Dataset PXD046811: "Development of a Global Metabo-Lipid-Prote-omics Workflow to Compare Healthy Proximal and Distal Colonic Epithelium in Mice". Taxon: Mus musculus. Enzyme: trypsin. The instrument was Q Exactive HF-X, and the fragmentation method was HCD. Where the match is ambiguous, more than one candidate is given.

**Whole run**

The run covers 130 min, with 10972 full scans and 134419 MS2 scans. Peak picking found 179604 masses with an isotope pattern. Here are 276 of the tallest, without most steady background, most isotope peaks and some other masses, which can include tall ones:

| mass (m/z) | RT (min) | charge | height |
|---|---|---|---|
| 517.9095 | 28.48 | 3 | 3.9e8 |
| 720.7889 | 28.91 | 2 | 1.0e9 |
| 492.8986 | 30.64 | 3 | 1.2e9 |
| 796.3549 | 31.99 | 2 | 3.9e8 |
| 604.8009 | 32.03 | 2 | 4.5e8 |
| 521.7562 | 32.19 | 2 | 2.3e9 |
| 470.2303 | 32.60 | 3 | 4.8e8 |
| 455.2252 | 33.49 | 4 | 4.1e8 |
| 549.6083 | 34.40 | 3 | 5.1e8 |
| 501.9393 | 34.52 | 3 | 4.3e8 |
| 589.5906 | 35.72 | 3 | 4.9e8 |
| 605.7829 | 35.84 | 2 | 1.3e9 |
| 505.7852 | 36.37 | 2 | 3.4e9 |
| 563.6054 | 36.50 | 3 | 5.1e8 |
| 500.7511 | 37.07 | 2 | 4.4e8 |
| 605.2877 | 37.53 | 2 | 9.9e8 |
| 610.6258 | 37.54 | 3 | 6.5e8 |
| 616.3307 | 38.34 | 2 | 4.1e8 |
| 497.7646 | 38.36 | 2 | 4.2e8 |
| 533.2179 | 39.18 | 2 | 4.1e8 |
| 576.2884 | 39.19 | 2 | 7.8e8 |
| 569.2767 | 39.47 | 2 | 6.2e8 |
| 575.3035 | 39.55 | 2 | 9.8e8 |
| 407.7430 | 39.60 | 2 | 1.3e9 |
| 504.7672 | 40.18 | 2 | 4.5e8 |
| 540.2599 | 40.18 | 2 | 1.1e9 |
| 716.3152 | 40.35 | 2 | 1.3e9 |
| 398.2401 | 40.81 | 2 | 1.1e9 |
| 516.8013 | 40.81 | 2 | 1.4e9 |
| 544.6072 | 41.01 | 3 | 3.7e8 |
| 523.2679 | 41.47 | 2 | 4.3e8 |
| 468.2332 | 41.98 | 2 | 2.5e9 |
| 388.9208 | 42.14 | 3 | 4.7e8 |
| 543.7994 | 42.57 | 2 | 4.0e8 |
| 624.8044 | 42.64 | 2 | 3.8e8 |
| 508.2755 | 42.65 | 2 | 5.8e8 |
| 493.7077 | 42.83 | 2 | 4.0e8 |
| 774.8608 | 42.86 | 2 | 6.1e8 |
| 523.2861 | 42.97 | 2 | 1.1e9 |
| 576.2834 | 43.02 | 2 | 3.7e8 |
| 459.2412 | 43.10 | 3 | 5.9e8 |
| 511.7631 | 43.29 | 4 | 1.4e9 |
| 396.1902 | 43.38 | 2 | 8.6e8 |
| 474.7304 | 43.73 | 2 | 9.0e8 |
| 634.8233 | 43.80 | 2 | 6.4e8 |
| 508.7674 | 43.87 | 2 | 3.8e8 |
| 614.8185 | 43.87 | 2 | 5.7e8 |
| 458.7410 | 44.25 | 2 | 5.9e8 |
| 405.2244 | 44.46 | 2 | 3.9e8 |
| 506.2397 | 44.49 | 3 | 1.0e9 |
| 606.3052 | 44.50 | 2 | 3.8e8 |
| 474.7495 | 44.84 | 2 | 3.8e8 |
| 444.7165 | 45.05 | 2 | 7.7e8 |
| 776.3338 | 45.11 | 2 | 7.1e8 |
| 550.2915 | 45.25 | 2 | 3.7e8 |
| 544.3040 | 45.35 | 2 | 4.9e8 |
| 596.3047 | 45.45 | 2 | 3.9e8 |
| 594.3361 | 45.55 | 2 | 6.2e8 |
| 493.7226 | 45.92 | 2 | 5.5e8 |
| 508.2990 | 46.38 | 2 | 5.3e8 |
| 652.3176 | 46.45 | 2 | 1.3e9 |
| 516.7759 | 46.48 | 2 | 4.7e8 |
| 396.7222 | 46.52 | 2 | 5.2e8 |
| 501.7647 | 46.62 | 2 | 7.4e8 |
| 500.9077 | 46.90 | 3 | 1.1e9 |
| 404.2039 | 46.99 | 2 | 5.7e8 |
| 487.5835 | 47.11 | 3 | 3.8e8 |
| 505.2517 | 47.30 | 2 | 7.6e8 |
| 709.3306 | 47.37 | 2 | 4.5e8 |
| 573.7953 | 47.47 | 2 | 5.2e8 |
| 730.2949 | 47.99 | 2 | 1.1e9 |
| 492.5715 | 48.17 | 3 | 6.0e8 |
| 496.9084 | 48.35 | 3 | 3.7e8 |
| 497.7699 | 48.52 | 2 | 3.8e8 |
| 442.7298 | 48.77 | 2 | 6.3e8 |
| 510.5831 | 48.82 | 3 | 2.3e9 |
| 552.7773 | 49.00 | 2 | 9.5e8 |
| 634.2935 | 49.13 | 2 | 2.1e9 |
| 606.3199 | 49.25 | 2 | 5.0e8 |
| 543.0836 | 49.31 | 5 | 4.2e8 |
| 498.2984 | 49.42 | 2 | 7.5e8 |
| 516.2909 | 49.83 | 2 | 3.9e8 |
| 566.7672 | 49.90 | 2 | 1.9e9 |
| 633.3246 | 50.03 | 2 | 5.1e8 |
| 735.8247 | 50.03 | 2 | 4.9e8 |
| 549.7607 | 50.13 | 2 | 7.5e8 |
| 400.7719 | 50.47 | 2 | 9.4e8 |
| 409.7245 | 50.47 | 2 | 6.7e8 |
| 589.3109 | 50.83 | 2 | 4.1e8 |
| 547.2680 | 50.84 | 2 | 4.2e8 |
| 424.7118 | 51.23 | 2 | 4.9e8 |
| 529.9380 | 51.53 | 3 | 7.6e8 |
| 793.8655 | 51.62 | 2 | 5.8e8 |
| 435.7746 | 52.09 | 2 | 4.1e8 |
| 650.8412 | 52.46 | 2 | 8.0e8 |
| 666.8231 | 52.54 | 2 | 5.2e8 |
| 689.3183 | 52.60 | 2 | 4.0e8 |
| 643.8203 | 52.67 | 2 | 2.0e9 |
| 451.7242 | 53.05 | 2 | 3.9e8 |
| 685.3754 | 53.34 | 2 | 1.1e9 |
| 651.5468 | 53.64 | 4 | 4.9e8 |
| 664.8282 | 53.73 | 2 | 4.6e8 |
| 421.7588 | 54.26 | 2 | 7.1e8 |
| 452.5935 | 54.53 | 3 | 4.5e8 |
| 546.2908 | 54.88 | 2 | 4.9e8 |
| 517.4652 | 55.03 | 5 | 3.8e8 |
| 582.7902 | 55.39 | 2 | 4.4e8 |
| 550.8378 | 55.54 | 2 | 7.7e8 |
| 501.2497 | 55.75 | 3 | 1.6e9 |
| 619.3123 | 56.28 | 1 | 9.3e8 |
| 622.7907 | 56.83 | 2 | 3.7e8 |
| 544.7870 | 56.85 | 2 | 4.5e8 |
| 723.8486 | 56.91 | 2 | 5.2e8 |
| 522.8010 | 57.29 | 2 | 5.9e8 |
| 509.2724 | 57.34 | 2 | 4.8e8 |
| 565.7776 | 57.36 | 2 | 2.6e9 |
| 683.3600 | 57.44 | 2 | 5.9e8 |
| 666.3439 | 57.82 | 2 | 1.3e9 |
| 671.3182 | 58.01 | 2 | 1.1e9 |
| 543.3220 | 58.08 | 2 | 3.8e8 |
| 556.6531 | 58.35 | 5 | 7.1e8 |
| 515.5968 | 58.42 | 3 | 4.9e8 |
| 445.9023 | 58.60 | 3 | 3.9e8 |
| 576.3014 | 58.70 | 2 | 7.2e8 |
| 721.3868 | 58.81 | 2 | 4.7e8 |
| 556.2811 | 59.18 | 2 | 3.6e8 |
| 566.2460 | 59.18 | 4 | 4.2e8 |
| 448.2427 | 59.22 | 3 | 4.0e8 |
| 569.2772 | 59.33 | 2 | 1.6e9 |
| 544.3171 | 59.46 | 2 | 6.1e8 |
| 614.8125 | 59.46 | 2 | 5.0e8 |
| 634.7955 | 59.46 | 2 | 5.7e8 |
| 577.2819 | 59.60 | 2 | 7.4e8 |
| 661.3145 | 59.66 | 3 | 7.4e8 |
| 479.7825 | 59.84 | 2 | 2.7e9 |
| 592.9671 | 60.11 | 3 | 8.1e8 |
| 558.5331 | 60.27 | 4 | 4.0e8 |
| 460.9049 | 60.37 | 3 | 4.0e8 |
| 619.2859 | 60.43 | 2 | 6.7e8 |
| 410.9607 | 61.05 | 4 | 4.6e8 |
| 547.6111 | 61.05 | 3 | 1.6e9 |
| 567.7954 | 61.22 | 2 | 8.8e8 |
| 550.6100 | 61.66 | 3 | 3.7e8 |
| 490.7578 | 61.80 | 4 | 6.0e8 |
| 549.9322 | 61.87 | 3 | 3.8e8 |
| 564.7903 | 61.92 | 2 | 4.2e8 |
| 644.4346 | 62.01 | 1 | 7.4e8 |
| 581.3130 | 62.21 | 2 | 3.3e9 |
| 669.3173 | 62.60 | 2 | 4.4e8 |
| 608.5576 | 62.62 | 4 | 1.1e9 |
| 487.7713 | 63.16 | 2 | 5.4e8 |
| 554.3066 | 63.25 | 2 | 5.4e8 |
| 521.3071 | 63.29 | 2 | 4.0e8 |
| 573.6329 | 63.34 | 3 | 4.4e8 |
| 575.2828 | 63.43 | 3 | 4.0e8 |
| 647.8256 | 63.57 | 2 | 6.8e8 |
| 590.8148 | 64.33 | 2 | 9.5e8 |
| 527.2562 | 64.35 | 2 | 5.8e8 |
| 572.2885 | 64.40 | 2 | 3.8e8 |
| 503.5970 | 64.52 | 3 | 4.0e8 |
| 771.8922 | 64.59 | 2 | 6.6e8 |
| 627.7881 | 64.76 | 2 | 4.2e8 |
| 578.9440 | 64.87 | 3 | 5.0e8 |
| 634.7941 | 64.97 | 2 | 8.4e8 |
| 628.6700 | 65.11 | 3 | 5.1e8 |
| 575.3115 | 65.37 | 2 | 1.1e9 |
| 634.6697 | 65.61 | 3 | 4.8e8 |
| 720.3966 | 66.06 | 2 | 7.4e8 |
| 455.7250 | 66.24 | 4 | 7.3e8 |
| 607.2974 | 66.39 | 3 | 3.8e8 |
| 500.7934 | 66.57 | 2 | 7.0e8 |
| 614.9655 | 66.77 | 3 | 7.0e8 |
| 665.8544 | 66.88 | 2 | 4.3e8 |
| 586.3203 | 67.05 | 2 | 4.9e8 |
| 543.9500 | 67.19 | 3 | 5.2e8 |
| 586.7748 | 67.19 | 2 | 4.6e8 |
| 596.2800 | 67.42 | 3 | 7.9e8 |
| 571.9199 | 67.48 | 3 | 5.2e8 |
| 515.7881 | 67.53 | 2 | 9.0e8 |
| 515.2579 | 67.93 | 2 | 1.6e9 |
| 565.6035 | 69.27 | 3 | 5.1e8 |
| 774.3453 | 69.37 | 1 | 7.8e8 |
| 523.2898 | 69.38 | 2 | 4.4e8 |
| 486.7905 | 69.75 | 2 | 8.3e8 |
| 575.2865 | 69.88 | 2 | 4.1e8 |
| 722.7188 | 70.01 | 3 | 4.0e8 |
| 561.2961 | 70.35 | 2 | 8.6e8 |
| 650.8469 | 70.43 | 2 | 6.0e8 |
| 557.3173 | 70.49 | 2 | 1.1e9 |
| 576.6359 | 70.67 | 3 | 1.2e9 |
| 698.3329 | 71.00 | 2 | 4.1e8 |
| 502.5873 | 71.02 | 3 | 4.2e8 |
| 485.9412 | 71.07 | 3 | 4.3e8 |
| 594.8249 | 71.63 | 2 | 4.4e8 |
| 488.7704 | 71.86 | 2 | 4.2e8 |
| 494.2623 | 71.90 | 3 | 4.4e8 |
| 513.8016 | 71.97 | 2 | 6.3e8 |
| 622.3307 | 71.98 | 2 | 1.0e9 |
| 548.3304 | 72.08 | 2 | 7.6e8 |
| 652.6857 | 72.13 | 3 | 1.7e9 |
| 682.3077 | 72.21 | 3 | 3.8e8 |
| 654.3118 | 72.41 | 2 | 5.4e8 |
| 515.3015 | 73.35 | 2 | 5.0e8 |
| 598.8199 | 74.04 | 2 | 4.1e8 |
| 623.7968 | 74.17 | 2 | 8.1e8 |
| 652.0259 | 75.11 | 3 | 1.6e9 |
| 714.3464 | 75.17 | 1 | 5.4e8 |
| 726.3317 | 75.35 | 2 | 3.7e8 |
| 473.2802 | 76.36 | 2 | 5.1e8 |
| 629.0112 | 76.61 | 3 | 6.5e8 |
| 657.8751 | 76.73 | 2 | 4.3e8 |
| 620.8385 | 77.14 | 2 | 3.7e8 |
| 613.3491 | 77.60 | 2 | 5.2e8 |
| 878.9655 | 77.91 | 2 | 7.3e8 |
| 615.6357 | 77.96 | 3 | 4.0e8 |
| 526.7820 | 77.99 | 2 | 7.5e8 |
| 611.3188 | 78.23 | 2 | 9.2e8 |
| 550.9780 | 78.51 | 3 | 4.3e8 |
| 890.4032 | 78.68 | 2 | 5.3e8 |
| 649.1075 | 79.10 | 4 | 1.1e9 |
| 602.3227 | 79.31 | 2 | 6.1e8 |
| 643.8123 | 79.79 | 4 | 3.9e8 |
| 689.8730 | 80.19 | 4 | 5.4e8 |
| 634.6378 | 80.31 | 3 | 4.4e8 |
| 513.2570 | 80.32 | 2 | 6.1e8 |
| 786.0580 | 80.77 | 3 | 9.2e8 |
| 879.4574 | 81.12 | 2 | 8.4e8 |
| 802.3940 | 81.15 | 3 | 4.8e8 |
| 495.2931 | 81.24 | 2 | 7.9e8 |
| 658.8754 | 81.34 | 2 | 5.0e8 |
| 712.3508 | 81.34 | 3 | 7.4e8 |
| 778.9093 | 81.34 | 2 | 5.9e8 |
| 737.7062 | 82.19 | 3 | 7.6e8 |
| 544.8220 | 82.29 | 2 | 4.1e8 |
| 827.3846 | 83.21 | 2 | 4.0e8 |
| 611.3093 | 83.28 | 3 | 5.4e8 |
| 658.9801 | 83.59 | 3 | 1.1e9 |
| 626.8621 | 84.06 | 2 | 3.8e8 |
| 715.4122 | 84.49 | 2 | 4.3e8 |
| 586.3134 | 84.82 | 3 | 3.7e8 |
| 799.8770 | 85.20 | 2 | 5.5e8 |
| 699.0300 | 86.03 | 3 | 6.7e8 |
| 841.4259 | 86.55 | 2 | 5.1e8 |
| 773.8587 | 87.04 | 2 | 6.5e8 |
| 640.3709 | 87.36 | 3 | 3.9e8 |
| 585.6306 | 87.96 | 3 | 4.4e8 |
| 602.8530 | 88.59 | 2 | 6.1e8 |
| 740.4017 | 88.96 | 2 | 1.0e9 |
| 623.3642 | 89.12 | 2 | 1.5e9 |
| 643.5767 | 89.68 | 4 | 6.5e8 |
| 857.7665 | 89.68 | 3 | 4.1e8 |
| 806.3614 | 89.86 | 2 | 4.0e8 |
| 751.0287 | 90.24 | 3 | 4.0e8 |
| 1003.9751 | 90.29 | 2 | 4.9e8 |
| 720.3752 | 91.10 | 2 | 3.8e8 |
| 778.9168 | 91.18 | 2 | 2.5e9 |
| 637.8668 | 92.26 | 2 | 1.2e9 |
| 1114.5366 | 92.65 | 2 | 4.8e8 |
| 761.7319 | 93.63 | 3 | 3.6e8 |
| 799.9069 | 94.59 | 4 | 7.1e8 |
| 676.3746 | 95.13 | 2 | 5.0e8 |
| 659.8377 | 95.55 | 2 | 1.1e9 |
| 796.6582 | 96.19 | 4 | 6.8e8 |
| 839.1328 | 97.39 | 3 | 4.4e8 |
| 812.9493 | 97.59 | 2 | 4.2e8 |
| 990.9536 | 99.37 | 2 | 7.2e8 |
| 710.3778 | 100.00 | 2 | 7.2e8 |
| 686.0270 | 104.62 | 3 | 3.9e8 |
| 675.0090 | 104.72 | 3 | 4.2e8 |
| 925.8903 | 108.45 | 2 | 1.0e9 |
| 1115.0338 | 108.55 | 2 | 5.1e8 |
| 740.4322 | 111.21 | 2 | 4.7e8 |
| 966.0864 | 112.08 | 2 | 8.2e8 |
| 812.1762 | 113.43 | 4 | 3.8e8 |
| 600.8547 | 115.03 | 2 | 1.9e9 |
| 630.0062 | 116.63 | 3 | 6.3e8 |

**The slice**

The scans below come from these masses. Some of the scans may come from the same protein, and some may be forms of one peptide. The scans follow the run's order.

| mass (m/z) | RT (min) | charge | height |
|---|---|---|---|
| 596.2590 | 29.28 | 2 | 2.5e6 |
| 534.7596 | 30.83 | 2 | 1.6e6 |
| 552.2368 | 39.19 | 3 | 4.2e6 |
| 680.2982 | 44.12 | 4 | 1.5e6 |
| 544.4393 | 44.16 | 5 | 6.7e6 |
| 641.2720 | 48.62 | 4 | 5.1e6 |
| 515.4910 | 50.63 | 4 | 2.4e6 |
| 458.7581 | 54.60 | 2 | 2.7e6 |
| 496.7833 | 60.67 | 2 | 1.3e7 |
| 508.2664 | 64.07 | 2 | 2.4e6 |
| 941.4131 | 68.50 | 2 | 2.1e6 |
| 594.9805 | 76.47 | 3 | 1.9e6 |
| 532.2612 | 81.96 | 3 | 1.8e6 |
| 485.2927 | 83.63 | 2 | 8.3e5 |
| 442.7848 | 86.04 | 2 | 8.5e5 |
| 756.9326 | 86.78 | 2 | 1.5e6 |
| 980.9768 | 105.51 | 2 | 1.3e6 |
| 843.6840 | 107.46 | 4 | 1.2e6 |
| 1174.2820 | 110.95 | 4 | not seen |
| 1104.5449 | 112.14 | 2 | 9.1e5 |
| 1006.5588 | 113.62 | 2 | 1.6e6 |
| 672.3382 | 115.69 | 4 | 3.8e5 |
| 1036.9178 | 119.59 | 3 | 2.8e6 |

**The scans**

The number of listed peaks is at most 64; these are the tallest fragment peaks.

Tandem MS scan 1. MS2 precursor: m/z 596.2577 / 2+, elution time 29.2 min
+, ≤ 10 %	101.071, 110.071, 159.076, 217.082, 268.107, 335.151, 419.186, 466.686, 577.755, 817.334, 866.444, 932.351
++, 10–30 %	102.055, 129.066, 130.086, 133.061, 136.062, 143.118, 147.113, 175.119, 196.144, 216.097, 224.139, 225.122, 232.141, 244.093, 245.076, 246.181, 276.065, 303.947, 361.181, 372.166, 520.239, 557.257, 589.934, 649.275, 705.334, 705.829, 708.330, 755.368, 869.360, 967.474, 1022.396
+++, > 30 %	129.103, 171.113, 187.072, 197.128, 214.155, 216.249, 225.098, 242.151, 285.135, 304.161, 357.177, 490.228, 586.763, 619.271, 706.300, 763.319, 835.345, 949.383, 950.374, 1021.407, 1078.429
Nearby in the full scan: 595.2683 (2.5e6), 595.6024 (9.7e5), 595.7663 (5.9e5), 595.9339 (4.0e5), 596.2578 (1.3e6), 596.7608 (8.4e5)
Peptide candidates:
1) LGADESEEEGR | 90%
Protein: Nardilysin (Nrdc, Q8BHG1)
Identified fragments:
  101.071 internal GA-CO
  102.055 imm E
  129.066 internal GA
  143.118 a2
  159.076 internal AD-CO
  171.113 b2
  175.119 y1
  187.072 internal AD
  214.155 a3
  217.082 internal ES
  224.139 b3-H2O
  232.141 y2
  242.151 b3
  244.093 internal GAD
  245.076 internal DE
  357.177 b4
  361.181 y3
  466.686 y8-H2O^2
  490.228 y4
  619.271 y5
  706.300 y6
  817.334 y7-H2O
  835.345 y7
  932.351 y8-H2O
  950.374 y8
  1021.407 y9
  1078.429 y10

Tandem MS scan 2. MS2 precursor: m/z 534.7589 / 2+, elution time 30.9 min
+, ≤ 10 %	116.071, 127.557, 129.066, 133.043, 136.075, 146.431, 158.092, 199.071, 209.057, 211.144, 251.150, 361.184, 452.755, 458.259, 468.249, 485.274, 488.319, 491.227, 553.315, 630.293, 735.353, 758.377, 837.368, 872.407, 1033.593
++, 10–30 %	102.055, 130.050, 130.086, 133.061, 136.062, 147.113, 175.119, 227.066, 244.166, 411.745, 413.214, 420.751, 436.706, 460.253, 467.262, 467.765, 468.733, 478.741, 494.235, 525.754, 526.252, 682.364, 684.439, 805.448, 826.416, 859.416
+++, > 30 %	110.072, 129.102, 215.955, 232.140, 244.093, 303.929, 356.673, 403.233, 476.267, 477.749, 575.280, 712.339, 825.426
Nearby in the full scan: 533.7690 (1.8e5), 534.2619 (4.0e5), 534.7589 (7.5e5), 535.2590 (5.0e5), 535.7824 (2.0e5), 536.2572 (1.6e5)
Peptide candidates:
1) DQIHDVEGR | 99%
Protein: Leucine-rich repeat flightless-interacting protein 2 (Lrrfip2, A0A668KLE1)
Identified fragments:
  102.055 imm E
  110.072 imm H
  158.092 y1-NH3
  175.119 y1
  227.066 b2-NH3
  232.140 y2
  244.093 b2
  251.150 internal IH
  356.673 y6^2
  361.184 y3
  413.214 y7^2
  460.253 y4
  468.733 y8-NH3^2
  494.235 b4
  525.754 precursor-H2O^2
  526.252 precursor-H2O^2 isotope
  575.280 y5
  712.339 y6
  825.426 y7
  837.368 b7

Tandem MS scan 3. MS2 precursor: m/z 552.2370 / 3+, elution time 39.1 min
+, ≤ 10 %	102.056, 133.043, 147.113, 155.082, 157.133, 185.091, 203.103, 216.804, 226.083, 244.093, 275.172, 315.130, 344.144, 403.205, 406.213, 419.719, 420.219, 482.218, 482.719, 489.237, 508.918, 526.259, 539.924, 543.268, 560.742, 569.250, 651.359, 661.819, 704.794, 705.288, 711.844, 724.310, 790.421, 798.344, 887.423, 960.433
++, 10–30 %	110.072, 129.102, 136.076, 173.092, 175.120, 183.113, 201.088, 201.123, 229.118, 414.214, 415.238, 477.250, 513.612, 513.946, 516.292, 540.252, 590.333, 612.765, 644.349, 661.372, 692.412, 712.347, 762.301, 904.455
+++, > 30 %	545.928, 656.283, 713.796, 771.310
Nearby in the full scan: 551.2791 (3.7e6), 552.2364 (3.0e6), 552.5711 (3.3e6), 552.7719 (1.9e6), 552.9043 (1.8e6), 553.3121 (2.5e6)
Peptide candidates:
1) LDDSSC[Carbamidomethyl]PRPEC[Carbamidomethyl]YR | 99%
Protein: Eukaryotic translation initiation factor 2 subunit 3, Y-linked (Eif2s3y, Q9Z0N2)
Identified fragments:
  102.056 imm E
  133.043 imm C(cam)
  136.076 imm Y
  175.120 y1
  201.123 a2
  229.118 b2
  344.144 b3
  489.237 y7^2
  560.742 y8-NH3^2
  569.250 y8^2
  612.765 y9^2
  656.283 y10^2
  704.794 y11-H2O^2
  705.288 y11-NH3^2
  713.796 y11^2
  724.310 y5
  762.301 y12-H2O^2
  771.310 y12^2
  960.433 y7-NH3
Probable second peptide in the scan: AENEALAMQK/2 at m/z 552.77, with y1 147.113, b2 201.088, y2 275.172, b3 315.130, y3 406.213, y4 477.250, y5 590.333, y6 661.372, y8 904.455

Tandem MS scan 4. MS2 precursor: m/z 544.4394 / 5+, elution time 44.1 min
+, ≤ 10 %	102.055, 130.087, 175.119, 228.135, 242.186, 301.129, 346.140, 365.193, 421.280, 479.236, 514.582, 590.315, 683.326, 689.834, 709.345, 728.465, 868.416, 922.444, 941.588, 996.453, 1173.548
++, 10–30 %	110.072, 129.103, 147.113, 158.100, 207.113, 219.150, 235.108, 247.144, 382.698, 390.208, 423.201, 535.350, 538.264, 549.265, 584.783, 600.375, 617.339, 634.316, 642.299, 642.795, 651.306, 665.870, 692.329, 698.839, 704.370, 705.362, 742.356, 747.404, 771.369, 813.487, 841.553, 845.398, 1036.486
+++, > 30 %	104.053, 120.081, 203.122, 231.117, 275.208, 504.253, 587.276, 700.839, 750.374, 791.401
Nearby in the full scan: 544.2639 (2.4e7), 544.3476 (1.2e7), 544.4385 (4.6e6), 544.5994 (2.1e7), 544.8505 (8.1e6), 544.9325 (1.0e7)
Peptide candidates:
1) PSGTSQC[Carbamidomethyl]EDGSAGGFQHLDMHSEKR | 60%
Protein: Cystathionine beta-synthase (Cbs, Q91WT9), if the peptide is right
Identified fragments:
  102.055 imm E
  104.053 imm M
  110.072 imm H
  120.081 imm F
  175.119 y1
  514.582 y13^3
  538.264 y14^3
  771.369 y13^2

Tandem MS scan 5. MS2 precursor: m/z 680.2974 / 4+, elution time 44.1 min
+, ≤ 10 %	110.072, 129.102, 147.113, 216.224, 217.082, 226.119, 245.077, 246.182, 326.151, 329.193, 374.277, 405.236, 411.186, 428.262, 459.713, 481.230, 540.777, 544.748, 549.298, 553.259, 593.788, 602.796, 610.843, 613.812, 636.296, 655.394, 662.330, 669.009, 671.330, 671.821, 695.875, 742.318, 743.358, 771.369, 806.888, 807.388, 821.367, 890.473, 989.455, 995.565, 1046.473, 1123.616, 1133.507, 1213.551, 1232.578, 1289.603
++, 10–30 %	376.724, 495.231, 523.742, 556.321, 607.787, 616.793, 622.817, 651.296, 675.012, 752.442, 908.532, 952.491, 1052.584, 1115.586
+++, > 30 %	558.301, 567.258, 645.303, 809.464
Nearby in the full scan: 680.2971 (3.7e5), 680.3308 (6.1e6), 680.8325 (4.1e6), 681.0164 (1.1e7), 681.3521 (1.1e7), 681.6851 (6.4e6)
Peptide candidates:
1) PSGTSQC[Carbamidomethyl]EDGSAGGFQHLDMHSEKR | 60%
Protein: Cystathionine beta-synthase (Cbs, Q91WT9), if the peptide is right
Identified fragments:
  110.072 imm H
  771.369 y13^2
  806.888 y14^2
  807.388 y14^2 isotope

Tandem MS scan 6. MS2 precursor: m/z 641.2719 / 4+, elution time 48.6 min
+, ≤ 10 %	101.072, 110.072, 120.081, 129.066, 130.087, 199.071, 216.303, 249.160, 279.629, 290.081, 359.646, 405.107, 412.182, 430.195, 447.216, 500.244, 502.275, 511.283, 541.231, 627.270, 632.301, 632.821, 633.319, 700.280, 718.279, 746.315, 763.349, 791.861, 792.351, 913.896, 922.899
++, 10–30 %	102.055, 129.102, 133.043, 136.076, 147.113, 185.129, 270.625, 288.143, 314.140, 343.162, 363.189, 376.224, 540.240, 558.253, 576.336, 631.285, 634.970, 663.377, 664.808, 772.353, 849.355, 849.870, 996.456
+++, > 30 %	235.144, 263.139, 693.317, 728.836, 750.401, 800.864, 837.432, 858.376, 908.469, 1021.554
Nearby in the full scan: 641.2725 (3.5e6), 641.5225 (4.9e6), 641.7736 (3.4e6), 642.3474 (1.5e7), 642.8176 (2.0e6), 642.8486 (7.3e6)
Peptide candidates:
1) PSGTSQC[Carbamidomethyl]EDGSAGGFQHLDMHSEK | 99%
Protein: Cystathionine beta-synthase (Cbs, Q91WT9)
Identified fragments:
  101.072 imm Q
  102.055 imm E
  110.072 imm H
  120.081 imm F
  129.102 y1-H2O
  130.087 y1-NH3
  133.043 imm C(cam)
  147.113 y1
  343.162 b4
  363.189 y3
  405.107 internal C[Carbamidomethyl]ED
  412.182 b5-H2O
  430.195 b5
  500.244 y4
  540.240 b6-H2O
  541.231 b6-NH3
  558.253 b6
  631.285 y5
  664.808 y11^2
  693.317 y12^2
  718.279 b7
  728.836 y13^2
  746.315 y6
  763.349 y14-H2O^2
  772.353 y14^2
  791.861 y15-H2O^2
  792.351 y15-NH3^2
  800.864 y15^2
  849.870 y16-NH3^2
  858.376 y16^2
  913.896 y17-H2O^2
  922.899 y17^2
  996.456 y8

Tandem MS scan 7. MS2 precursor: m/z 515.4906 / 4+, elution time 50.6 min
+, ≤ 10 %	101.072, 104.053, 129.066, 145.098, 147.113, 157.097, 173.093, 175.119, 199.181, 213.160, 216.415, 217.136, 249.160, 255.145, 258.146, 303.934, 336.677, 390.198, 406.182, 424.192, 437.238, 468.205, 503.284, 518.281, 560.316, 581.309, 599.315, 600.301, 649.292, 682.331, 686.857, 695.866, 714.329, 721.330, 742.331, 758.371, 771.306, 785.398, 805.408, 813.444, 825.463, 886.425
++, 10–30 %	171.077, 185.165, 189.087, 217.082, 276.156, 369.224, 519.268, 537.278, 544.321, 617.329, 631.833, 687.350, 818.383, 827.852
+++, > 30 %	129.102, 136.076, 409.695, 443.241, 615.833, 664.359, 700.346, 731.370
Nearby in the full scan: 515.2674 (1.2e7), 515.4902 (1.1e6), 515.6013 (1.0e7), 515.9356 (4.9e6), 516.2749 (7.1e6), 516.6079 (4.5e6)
Peptide candidates:
1) IYKLDDSSC[Carbamidomethyl]PRPEC[Carbamidomethyl]YR | 90%
Protein: Eukaryotic translation initiation factor 2 subunit 3, Y-linked (Eif2s3y, Q9Z0N2)
Identified fragments:
  136.076 imm Y
  175.119 y1
  249.160 a2
  409.695 b7-NH3^2
  649.292 y15^3
  731.370 b6-NH3
  771.306 y12^2
  818.383 b7-NH3
  827.852 y13^2

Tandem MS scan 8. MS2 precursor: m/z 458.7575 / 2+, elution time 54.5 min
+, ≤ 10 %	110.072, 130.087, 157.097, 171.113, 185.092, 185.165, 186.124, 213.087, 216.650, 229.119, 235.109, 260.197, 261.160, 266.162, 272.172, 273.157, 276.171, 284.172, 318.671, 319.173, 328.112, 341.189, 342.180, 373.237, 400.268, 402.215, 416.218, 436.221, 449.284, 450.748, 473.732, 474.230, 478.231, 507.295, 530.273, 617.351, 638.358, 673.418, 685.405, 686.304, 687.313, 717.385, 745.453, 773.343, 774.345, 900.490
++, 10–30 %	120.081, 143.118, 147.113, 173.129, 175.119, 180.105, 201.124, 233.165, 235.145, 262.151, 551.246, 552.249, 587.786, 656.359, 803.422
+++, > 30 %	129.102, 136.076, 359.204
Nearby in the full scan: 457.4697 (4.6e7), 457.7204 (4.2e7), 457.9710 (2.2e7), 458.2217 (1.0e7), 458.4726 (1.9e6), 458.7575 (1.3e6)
Peptide candidates:
1) IFC[Carbamidomethyl]LVHK | 95%
Protein: Ras-related GTP-binding protein A (Rraga, Q80X95) (or a close relative)
Identified fragments:
  110.072 imm H
  120.081 imm F
  129.102 y1-H2O
  130.087 y1-NH3
  147.113 y1
  233.165 a2
  261.160 b2
  266.162 y2-H2O
  284.172 y2
  402.215 y6^2
  656.359 y5
  803.422 y6
Probable second peptide in the scan: SGKYDLDFKSPDDPSR/4 at m/z 457.47, with y1 175.119, y2 262.151, b3 273.157, y3 359.204, b4 436.221, y4 474.230, b5 551.246, y7 773.343

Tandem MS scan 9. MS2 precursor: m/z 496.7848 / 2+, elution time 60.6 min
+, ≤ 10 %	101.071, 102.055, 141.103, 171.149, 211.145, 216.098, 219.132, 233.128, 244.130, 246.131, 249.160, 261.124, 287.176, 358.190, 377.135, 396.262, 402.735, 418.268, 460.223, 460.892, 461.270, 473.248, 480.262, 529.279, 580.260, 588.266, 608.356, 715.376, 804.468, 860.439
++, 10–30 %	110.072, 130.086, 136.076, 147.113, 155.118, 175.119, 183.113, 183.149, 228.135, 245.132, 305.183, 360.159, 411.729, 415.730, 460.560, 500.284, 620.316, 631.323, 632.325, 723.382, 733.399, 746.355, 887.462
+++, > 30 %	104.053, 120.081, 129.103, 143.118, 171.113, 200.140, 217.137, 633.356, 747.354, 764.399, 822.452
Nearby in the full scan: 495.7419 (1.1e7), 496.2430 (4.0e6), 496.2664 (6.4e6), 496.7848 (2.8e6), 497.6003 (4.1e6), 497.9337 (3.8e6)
Peptide candidates:
1) AVVDKWFK | 99%
Protein: Cystathionine beta-synthase (Cbs, Q91WT9)
Identified fragments:
  120.081 imm F
  129.103 y1-H2O
  130.086 y1-NH3
  143.118 a2
  147.113 y1
  171.113 b2
  411.729 y6^2
  480.262 y3
  529.279 internal VDKW
  608.356 y4
  723.382 y5
  822.452 y6
Probable second peptide in the scan: MIDMPVER/2 at m/z 495.74, with y1 175.119, b2 245.132, b3 360.159, y4 500.284, y5 631.323, y6 746.355

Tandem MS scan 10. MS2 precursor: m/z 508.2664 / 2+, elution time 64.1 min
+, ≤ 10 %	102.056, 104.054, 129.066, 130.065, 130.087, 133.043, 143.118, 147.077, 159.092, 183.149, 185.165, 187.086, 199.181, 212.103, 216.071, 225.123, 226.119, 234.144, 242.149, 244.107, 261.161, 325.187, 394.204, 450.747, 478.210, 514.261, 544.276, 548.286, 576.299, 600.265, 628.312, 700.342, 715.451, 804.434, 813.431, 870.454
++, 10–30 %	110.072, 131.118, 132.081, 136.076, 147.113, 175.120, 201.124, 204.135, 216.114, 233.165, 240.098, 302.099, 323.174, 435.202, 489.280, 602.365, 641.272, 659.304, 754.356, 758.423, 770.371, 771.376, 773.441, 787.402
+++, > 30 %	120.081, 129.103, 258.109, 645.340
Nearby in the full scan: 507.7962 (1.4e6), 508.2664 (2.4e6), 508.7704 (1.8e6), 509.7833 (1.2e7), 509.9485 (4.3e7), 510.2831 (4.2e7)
Peptide candidates:
1) EQIPLMER | 99%
Protein: Methylmalonic aciduria type A homolog, mitochondrial (Mmaa, Q8C7H1)
Identified fragments:
  102.056 a1
  104.054 imm M
  175.120 y1
  240.098 b2-H2O
  258.109 b2
  323.174 y5^2
  435.202 y3
  548.286 y4
  628.312 y5-NH3
  645.340 y5
  758.423 y6

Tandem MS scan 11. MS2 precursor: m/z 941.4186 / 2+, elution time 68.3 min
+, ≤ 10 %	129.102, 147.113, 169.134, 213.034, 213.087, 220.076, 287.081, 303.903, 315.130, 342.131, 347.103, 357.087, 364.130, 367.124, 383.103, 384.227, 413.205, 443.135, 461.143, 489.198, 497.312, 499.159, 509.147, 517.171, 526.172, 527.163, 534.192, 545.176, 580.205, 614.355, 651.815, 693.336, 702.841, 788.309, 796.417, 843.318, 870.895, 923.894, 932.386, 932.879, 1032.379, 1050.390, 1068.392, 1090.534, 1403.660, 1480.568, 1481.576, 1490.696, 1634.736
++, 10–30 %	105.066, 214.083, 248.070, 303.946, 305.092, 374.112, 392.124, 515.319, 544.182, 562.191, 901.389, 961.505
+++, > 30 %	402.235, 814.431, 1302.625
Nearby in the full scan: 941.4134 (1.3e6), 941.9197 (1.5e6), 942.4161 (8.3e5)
Peptide candidates:
1) SC[Carbamidomethyl]GSSTPDEFPSDIPGTK | 90%
Protein: Eukaryotic translation initiation factor 2 subunit 3, Y-linked (Eif2s3y, Q9Z0N2)
Identified fragments:
  129.102 y1-H2O
  147.113 y1
  213.087 internal PD
  220.076 a2
  248.070 b2
  287.081 b3-H2O
  305.092 b3
  342.131 internal PDE
  364.130 a4
  374.112 b4-H2O
  384.227 y4-H2O
  392.124 b4
  402.235 y4
  413.205 internal PSDI
  461.143 b5-H2O
  489.198 internal PDEF
  497.312 y5-H2O
  515.319 y5
  562.191 b6-H2O
  580.205 b6
  651.815 y12^2
  693.336 y13-H2O^2
  796.417 y8-H2O
  814.431 y8
  961.505 y9
  1050.390 b10-H2O
  1068.392 b10
  1090.534 y10
  1302.625 y12
  1403.660 y13
  1480.568 b14
  1481.576 b14 isotope
  1490.696 y14
  1634.736 y16

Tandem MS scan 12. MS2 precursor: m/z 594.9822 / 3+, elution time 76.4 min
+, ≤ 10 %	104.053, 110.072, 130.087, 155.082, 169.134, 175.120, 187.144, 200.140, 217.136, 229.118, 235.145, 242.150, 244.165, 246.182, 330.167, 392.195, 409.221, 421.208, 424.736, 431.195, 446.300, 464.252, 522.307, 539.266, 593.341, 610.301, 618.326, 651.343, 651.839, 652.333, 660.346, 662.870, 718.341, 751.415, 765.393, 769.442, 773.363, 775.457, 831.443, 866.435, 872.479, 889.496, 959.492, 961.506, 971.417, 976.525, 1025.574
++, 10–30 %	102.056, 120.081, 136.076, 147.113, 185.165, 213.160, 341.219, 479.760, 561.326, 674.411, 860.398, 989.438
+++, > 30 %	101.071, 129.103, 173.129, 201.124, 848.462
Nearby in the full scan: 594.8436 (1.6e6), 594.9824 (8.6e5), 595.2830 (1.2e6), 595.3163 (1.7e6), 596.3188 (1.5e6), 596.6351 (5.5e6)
Peptide candidates:
1) AKYTPGFENTLDTVVK | 99%
Protein: Mucin 17, cell surface associated (Muc17, E9PWP7)
Identified fragments:
  102.056 imm E
  120.081 imm F
  129.103 y1-H2O
  130.087 y1-NH3
  136.076 imm Y
  147.113 y1
  173.129 y3^2
  200.140 b2
  246.182 y2
  330.167 internal TLD
  431.195 internal PGFE
  446.300 y4
  464.252 b4
  561.326 y5
  618.326 b6
  651.343 y12-H2O^2
  651.839 y12-NH3^2
  660.346 y12^2
  674.411 y6
  765.393 b7
  775.457 y7
  872.479 y8-NH3
  889.496 y8
Probable second peptide in the scan: VLQPGTALFSR/2 at m/z 594.84, with y1 175.120, b2 213.160, b3 341.219, y3 409.221, y4 522.307, y5 593.341, y7 751.415, y8 848.462, y9 976.525

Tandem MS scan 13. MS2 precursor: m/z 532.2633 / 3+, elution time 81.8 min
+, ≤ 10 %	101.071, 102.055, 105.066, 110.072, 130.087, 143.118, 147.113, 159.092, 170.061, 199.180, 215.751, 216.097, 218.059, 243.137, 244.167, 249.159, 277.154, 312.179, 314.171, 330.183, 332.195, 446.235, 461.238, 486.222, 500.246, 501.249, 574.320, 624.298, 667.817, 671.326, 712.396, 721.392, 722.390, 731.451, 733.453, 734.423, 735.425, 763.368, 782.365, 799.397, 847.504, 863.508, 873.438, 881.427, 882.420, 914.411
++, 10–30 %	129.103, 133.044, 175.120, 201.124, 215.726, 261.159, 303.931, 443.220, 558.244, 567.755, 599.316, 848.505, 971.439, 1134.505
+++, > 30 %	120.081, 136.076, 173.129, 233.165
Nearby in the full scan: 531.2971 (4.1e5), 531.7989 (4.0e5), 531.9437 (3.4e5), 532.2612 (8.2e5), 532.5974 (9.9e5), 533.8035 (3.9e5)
Peptide candidates:
1) FLSLYGDQLDMHR | 99%
Protein: Isochorismatase domain-containing protein 1 (Isoc1, Q91V64)
Identified fragments:
  101.071 imm Q
  110.072 imm H
  120.081 imm F
  136.076 imm Y
  173.129 internal LS-CO
  175.120 y1
  201.124 internal LS
  233.165 a2
  249.159 internal LY-CO
  261.159 b2
  277.154 internal LY
  312.179 y2
  330.183 b3-H2O
  443.220 y3
  486.222 y8^2
  558.244 y4
  567.755 y9^2
  624.298 y10^2
  667.817 y11^2
  671.326 y5
  782.365 y6-NH3
  799.397 y6
  914.411 y7
  971.439 y8
  1134.505 y9

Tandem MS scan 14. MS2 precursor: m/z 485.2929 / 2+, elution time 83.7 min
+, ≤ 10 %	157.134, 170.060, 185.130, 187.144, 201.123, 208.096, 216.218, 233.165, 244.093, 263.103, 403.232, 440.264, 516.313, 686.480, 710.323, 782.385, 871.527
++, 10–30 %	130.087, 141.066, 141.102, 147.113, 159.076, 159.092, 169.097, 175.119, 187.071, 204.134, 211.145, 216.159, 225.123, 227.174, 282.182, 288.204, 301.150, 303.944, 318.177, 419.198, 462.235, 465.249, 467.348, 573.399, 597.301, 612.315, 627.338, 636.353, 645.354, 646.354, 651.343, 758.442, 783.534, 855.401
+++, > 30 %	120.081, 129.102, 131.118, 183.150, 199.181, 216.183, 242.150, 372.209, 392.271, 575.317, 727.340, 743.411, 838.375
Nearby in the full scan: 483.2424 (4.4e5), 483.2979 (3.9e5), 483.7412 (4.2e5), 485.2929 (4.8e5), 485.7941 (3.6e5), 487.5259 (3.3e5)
Peptide candidates:
1) LIPALWEK | 99%
Protein: Pyroglutamyl-peptidase 1 (Pgpep1, Q9ESW8)
Identified fragments:
  129.102 y1-H2O
  130.087 y1-NH3
  147.113 y1
  159.092 imm W
  199.181 a2
  227.174 b2
  282.182 internal IPA
  372.209 y6^2
  462.235 y3
  575.317 y4
  597.301 internal PALWE
  646.354 y5
  743.411 y6

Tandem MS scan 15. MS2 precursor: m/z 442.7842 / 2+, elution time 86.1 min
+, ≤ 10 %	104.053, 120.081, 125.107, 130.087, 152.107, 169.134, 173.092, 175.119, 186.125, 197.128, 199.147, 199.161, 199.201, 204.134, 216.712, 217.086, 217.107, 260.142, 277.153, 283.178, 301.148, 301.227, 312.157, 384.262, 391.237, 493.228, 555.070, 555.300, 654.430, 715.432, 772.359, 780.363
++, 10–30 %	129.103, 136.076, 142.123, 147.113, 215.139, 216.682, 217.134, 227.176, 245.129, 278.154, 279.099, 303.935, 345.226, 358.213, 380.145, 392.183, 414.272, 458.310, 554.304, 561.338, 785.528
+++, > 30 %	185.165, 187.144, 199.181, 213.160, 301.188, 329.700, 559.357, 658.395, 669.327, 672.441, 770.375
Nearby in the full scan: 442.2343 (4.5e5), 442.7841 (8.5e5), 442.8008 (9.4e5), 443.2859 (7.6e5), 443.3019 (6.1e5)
Peptide candidates:
1) IIPFLPGK | 95%
Protein: SH3 and PX domain-containing protein 2B (Sh3pxd2b, A2AAY5) (or a close relative)
Identified fragments:
  120.081 imm F
  129.103 y1-H2O
  130.087 y1-NH3
  147.113 y1
  186.125 y2-H2O
  199.181 a2
  204.134 y2
  227.176 b2
  283.178 y3-H2O
  301.188 y3
  329.700 y6^2
  358.213 internal IPF
  414.272 y4
  561.338 y5
  658.395 y6
Probable second peptide in the scan: VLLTLGIR/2 at m/z 442.80, with y1 175.119, b2 213.160, y3 345.226, y4 458.310, y5 559.357, y6 672.441, y7 785.528

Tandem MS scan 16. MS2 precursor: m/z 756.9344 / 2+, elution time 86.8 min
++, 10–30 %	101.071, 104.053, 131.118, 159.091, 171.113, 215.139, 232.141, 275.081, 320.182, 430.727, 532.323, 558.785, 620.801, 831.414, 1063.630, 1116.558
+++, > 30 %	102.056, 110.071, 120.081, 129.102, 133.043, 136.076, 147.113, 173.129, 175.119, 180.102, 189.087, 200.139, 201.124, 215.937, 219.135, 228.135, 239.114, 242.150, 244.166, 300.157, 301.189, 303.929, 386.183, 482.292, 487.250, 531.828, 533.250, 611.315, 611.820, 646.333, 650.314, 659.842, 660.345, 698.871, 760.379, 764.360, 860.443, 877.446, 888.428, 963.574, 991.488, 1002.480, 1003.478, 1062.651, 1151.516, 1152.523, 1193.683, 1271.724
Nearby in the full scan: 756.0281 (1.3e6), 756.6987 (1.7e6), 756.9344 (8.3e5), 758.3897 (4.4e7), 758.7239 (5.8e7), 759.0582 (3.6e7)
Peptide candidates:
1) IQIQRPQVVMTSL | 90%
Protein: Mucin 17, cell surface associated (Muc17, E9PWP7)
Identified fragments:
  101.071 imm Q
  104.053 imm M
  201.124 y2-H2O
  219.135 y2
  242.150 b2
  320.182 y3
  482.292 b8^2
  531.828 b9^2
  760.379 y7-NH3
  963.574 b8
  1062.651 b9
  1193.683 b10
  1271.724 y11
Probable second peptide in the scan: THFFLNAGNLC[Carbamidomethyl]NLNYGEGPK/3 at m/z 756.03, with y1 147.113, b2 239.114, y2 244.166, y3 301.189, b3 386.183, y5 487.250, b4 533.250, b5 646.333, y6 650.314, y7 764.360, b7 831.414, y8 877.446, y9 991.488, b9 1002.480, y10 1151.516

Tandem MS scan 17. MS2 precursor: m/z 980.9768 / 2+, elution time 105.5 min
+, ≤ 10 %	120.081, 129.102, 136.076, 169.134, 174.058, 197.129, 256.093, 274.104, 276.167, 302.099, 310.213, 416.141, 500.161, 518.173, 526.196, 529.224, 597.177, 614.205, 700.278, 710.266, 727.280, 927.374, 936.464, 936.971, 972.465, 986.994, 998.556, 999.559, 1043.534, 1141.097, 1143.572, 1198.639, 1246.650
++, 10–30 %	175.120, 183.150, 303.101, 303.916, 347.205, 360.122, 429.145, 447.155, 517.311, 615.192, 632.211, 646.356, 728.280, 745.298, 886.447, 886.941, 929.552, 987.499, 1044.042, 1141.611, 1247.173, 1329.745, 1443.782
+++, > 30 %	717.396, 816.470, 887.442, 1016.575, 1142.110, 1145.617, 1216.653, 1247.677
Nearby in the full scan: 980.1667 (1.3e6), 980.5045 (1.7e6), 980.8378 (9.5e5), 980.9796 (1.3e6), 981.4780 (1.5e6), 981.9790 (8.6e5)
Peptide candidates: not identified

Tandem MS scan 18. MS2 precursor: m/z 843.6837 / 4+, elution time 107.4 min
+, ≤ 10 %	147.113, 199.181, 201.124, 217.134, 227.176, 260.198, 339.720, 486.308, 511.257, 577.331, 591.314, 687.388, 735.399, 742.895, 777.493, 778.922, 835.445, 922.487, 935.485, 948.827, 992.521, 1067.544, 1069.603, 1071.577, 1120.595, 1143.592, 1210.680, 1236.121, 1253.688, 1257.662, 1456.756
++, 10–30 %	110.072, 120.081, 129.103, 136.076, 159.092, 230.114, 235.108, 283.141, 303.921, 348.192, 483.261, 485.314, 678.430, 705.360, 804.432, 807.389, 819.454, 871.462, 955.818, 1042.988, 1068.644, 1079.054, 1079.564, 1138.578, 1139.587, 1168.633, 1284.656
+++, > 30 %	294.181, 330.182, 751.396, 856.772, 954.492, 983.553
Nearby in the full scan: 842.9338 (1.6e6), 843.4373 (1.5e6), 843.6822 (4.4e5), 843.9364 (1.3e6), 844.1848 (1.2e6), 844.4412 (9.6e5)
Peptide candidates:
1) FSLYPPVPGQESSLQWAGMKFEDVPIAHIK | 99%
Protein: Small ribosomal subunit protein uS11m (Mrps11, Q9DCA2)
Identified fragments:
  110.072 imm H
  120.081 imm F
  129.103 y1-H2O
  136.076 imm Y
  147.113 y1
  159.092 imm W
  201.124 internal SL
  235.108 b2
  260.198 y2
  283.141 internal PGQ
  294.181 internal PPV
  330.182 b3-H2O
  339.720 y6^2
  348.192 b3
  483.261 a4
  511.257 b4
  678.430 y6
  705.360 b6
  742.895 y13^2
  777.493 y7
  804.432 b7
  856.772 y23^3
  871.462 y15^2
  935.485 y16^2
  954.492 y26^3
  1079.054 y19^2
  1079.564 y19^2 isotope
  1143.592 y20^2
  1168.633 y10
  1236.121 y22^2
  1284.656 y23^2

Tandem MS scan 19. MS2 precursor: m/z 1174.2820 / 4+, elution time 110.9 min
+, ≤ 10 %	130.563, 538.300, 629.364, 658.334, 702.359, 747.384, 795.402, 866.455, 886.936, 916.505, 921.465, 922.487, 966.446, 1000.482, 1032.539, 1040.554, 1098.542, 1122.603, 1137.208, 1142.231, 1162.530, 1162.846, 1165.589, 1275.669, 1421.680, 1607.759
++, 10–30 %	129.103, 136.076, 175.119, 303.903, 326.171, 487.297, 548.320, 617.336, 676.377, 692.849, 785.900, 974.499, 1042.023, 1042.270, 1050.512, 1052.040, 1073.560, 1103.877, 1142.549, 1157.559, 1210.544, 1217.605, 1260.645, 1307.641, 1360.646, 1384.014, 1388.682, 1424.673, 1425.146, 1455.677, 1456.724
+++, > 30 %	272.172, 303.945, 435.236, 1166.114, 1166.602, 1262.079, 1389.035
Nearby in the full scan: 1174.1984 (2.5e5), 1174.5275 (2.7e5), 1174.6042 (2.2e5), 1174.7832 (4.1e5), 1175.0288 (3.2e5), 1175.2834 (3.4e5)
Peptide candidates:
1) VFEEIQKIEDNEFHYQEQTDPVEYVENMC[Carbamidomethyl]ENMQLYPR | 90%
Protein: Nardilysin (Nrdc, Q8BHG1)
Identified fragments:
  136.076 imm Y
  175.119 y1
  272.172 y2
  326.171 internal PVE
  435.236 y3
  548.320 y4
  676.377 y5
  921.465 y7
  1050.512 y8
  1210.544 y9
  1262.079 b20^2
  1424.673 b23^2
  1456.724 b12-H2O

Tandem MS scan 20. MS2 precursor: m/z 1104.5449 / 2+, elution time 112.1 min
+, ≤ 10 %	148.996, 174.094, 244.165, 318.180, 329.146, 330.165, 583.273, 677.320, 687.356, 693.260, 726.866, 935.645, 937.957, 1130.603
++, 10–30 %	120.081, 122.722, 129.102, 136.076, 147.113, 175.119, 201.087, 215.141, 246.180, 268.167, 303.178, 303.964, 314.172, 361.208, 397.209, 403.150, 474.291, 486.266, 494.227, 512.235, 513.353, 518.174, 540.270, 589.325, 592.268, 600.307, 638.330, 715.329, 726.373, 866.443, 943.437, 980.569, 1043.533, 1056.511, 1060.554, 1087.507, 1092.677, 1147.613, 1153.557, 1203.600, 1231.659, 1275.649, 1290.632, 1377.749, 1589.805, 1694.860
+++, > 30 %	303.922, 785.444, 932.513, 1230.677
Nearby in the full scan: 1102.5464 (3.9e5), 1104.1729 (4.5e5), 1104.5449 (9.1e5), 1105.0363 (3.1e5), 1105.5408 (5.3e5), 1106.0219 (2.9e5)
Peptide candidates:
1) EALTDADDFGLQFPVDLDVK | 99%
Protein: Phospholipid scramblase 3 (Plscr3, Q9JIZ9)
Identified fragments:
  120.081 imm F
  129.102 y1-H2O
  147.113 y1
  201.087 b2
  215.141 internal LT
  246.180 y2
  314.172 b3
  330.165 internal LTD
  361.208 y3
  397.209 b4-H2O
  403.150 internal TDAD
  474.291 y4
  512.235 b5-H2O
  540.270 internal PVDLD
  583.273 b6-H2O
  589.325 y5
  785.444 y7
  932.513 y8
  1043.533 y9-NH3
  1060.554 y9
  1230.677 y11
  1377.749 y12
  1589.805 y14-H2O
Probable second peptide in the scan: GGDSGFVADLSFLDLDNPAGNK/2 at m/z 1105.02, with y3 318.180, y5 486.266, y6 600.307, y11 1203.600, y12 1290.632

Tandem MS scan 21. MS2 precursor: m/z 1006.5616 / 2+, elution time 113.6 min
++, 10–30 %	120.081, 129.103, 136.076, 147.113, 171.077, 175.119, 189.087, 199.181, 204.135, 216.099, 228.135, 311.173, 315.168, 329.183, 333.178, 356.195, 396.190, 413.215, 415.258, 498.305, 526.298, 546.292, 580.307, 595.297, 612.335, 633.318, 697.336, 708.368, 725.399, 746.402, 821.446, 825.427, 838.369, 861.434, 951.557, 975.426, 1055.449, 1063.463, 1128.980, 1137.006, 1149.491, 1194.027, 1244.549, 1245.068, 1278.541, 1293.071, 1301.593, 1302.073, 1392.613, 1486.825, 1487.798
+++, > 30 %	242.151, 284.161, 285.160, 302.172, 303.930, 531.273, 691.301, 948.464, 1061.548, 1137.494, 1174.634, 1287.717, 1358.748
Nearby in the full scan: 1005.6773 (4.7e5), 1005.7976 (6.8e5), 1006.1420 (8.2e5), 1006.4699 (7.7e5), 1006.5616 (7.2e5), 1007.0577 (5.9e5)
Peptide candidates:
1) LQNGLQALLISDLSNVEGK | 90%
Protein: Nardilysin (Nrdc, Q8BHG1)
Identified fragments:
  129.103 y1-H2O
  147.113 y1
  204.135 y2
  242.151 b2
  315.168 y3-H2O
  333.178 y3
  356.195 b3
  396.190 b4-NH3
  413.215 b4
  498.305 a5
  526.298 b5
  531.273 y10^2
  546.292 y5
  633.318 y6
  708.368 b7-NH3
  725.399 b7
  746.402 y7
  821.446 b8-NH3
  861.434 y8
  948.464 y9
  951.557 b9
  1061.548 y10
  1174.634 y11
  1287.717 y12
  1358.748 y13
  1486.825 y14

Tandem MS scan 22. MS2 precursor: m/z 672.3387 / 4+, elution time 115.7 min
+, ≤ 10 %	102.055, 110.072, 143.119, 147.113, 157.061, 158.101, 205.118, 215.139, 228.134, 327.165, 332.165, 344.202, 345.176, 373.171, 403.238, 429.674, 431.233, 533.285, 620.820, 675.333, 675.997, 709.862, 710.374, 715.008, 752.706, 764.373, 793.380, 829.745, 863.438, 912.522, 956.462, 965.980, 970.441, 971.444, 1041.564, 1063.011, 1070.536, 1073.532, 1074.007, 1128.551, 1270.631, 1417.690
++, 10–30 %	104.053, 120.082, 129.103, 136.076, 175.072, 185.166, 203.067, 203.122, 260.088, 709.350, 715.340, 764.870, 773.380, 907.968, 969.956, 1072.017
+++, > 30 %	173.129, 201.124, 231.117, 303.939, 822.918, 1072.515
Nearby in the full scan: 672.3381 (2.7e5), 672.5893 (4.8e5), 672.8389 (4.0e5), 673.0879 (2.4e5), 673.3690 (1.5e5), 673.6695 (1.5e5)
Peptide candidates:
1) TVMVIPDDRMNEIMETLKDHLSV | 90%
Protein: BRCA2 and CDKN1A-interacting protein (Bccip, Q9CWI3)
Identified fragments:
  102.055 imm E
  104.053 imm M
  110.072 imm H
  173.129 a2
  201.124 b2
  205.118 y2
  228.134 y4^2
  332.165 b3
  344.202 internal MVI
  403.238 a4
  431.233 b4
  715.008 y18^3
  715.340 y18^3 isotope
  752.706 y19^3
  912.522 y8
  965.980 y16^2
  1041.564 y9
  1063.011 y18-H2O^2
  1072.017 y18^2
  1072.515 y18^2 isotope
  1128.551 y19^2

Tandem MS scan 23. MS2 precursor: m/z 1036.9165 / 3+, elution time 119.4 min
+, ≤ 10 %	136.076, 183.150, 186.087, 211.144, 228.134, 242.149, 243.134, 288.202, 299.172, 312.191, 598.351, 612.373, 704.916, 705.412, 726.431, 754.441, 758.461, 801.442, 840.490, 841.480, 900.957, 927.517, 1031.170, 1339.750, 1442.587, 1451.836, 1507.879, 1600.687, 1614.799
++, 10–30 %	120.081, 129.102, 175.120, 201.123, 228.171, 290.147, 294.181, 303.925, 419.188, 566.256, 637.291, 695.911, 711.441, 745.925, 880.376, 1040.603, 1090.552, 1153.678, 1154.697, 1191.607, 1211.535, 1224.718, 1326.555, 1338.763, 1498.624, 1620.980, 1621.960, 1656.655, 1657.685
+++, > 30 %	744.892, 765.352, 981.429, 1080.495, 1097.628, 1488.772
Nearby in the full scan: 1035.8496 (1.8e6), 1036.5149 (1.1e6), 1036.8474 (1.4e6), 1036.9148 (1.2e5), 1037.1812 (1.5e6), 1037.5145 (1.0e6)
Peptide candidates:
1) LRVQELSLSAPLTVLPTVTC[Carbamidomethyl]EDTIAILR | 90%
Protein: Cystathionine beta-synthase (Cbs, Q91WT9)
Identified fragments:
  175.120 y1
  288.202 y2
  294.181 internal PLT-H2O
  312.191 internal PLT
  695.911 b13-H2O^2
  704.916 b13^2
  705.412 b13^2 isotope
  744.892 y13^2
  745.925 b14-NH3^2
  754.441 b14^2
  801.442 y14^2
  1090.552 y9
  1097.628 b10
  1191.607 y10
  1488.772 y13
  1507.879 b14
  1620.980 b15

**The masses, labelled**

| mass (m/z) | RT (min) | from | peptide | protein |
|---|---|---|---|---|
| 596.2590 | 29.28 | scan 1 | LGADESEEEGR | Nrdc |
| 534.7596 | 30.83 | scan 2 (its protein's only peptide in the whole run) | DQIHDVEGR | Lrrfip2 (rests on one peptide) |
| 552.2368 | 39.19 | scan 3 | LDDSSC[Carbamidomethyl]PRPEC[Carbamidomethyl]YR | Eif2s3y |
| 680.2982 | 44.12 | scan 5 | PSGTSQC[Carbamidomethyl]EDGSAGGFQHLDMHSEKR (uncertain) | Cbs, if the peptide is right |
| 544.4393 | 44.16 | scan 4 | PSGTSQC[Carbamidomethyl]EDGSAGGFQHLDMHSEKR (uncertain) | Cbs, if the peptide is right |
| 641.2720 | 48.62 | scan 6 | PSGTSQC[Carbamidomethyl]EDGSAGGFQHLDMHSEK | Cbs |
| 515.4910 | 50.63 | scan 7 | IYKLDDSSC[Carbamidomethyl]PRPEC[Carbamidomethyl]YR | Eif2s3y |
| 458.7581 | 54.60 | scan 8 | IFC[Carbamidomethyl]LVHK | Rraga (or a close relative) |
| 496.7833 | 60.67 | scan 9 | AVVDKWFK | Cbs |
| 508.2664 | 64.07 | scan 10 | EQIPLMER | Mmaa |
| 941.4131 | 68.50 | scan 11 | SC[Carbamidomethyl]GSSTPDEFPSDIPGTK | Eif2s3y |
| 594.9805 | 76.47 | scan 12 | AKYTPGFENTLDTVVK | Muc17 |
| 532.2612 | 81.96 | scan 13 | FLSLYGDQLDMHR | Isoc1 |
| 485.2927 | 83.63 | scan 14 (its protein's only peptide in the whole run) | LIPALWEK | Pgpep1 (rests on one peptide) |
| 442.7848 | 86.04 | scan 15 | IIPFLPGK | Sh3pxd2b (or a close relative) |
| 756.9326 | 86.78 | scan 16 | IQIQRPQVVMTSL | Muc17 |
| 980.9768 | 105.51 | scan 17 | unlabelled | - |
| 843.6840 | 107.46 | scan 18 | FSLYPPVPGQESSLQWAGMKFEDVPIAHIK | Mrps11 |
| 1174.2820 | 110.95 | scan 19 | VFEEIQKIEDNEFHYQEQTDPVEYVENMC[Carbamidomethyl]ENMQLYPR | Nrdc |
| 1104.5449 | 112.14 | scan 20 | EALTDADDFGLQFPVDLDVK | Plscr3 |
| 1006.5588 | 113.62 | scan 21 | LQNGLQALLISDLSNVEGK | Nrdc |
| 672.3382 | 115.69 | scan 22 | TVMVIPDDRMNEIMETLKDHLSV | Bccip |
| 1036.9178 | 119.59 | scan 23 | LRVQELSLSAPLTVLPTVTC[Carbamidomethyl]EDTIAILR | Cbs |

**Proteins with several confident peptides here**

- Scans 1, 19 and 21: 3 peptides of Nardilysin (Nrdc, Q8BHG1). These scans cover residues 80-90, 115-133 and 552-588 of its 1161 residues.
- Scans 3, 7 and 11: 3 peptides of Eukaryotic translation initiation factor 2 subunit 3, Y-linked (Eif2s3y, Q9Z0N2). These scans cover residues 88-121 of its 472 residues.
- Scans 6, 9 and 23: 3 peptides of Cystathionine beta-synthase (Cbs, Q91WT9). These scans cover residues 2-25, 315-322 and 408-435 of its 561 residues. Scans 4 and 5 may belong here too.
- Scans 12 and 16: 2 peptides of Mucin 17, cell surface associated (Muc17, E9PWP7). These scans cover residues 4258-4273 and 4487-4499 of its 4499 residues.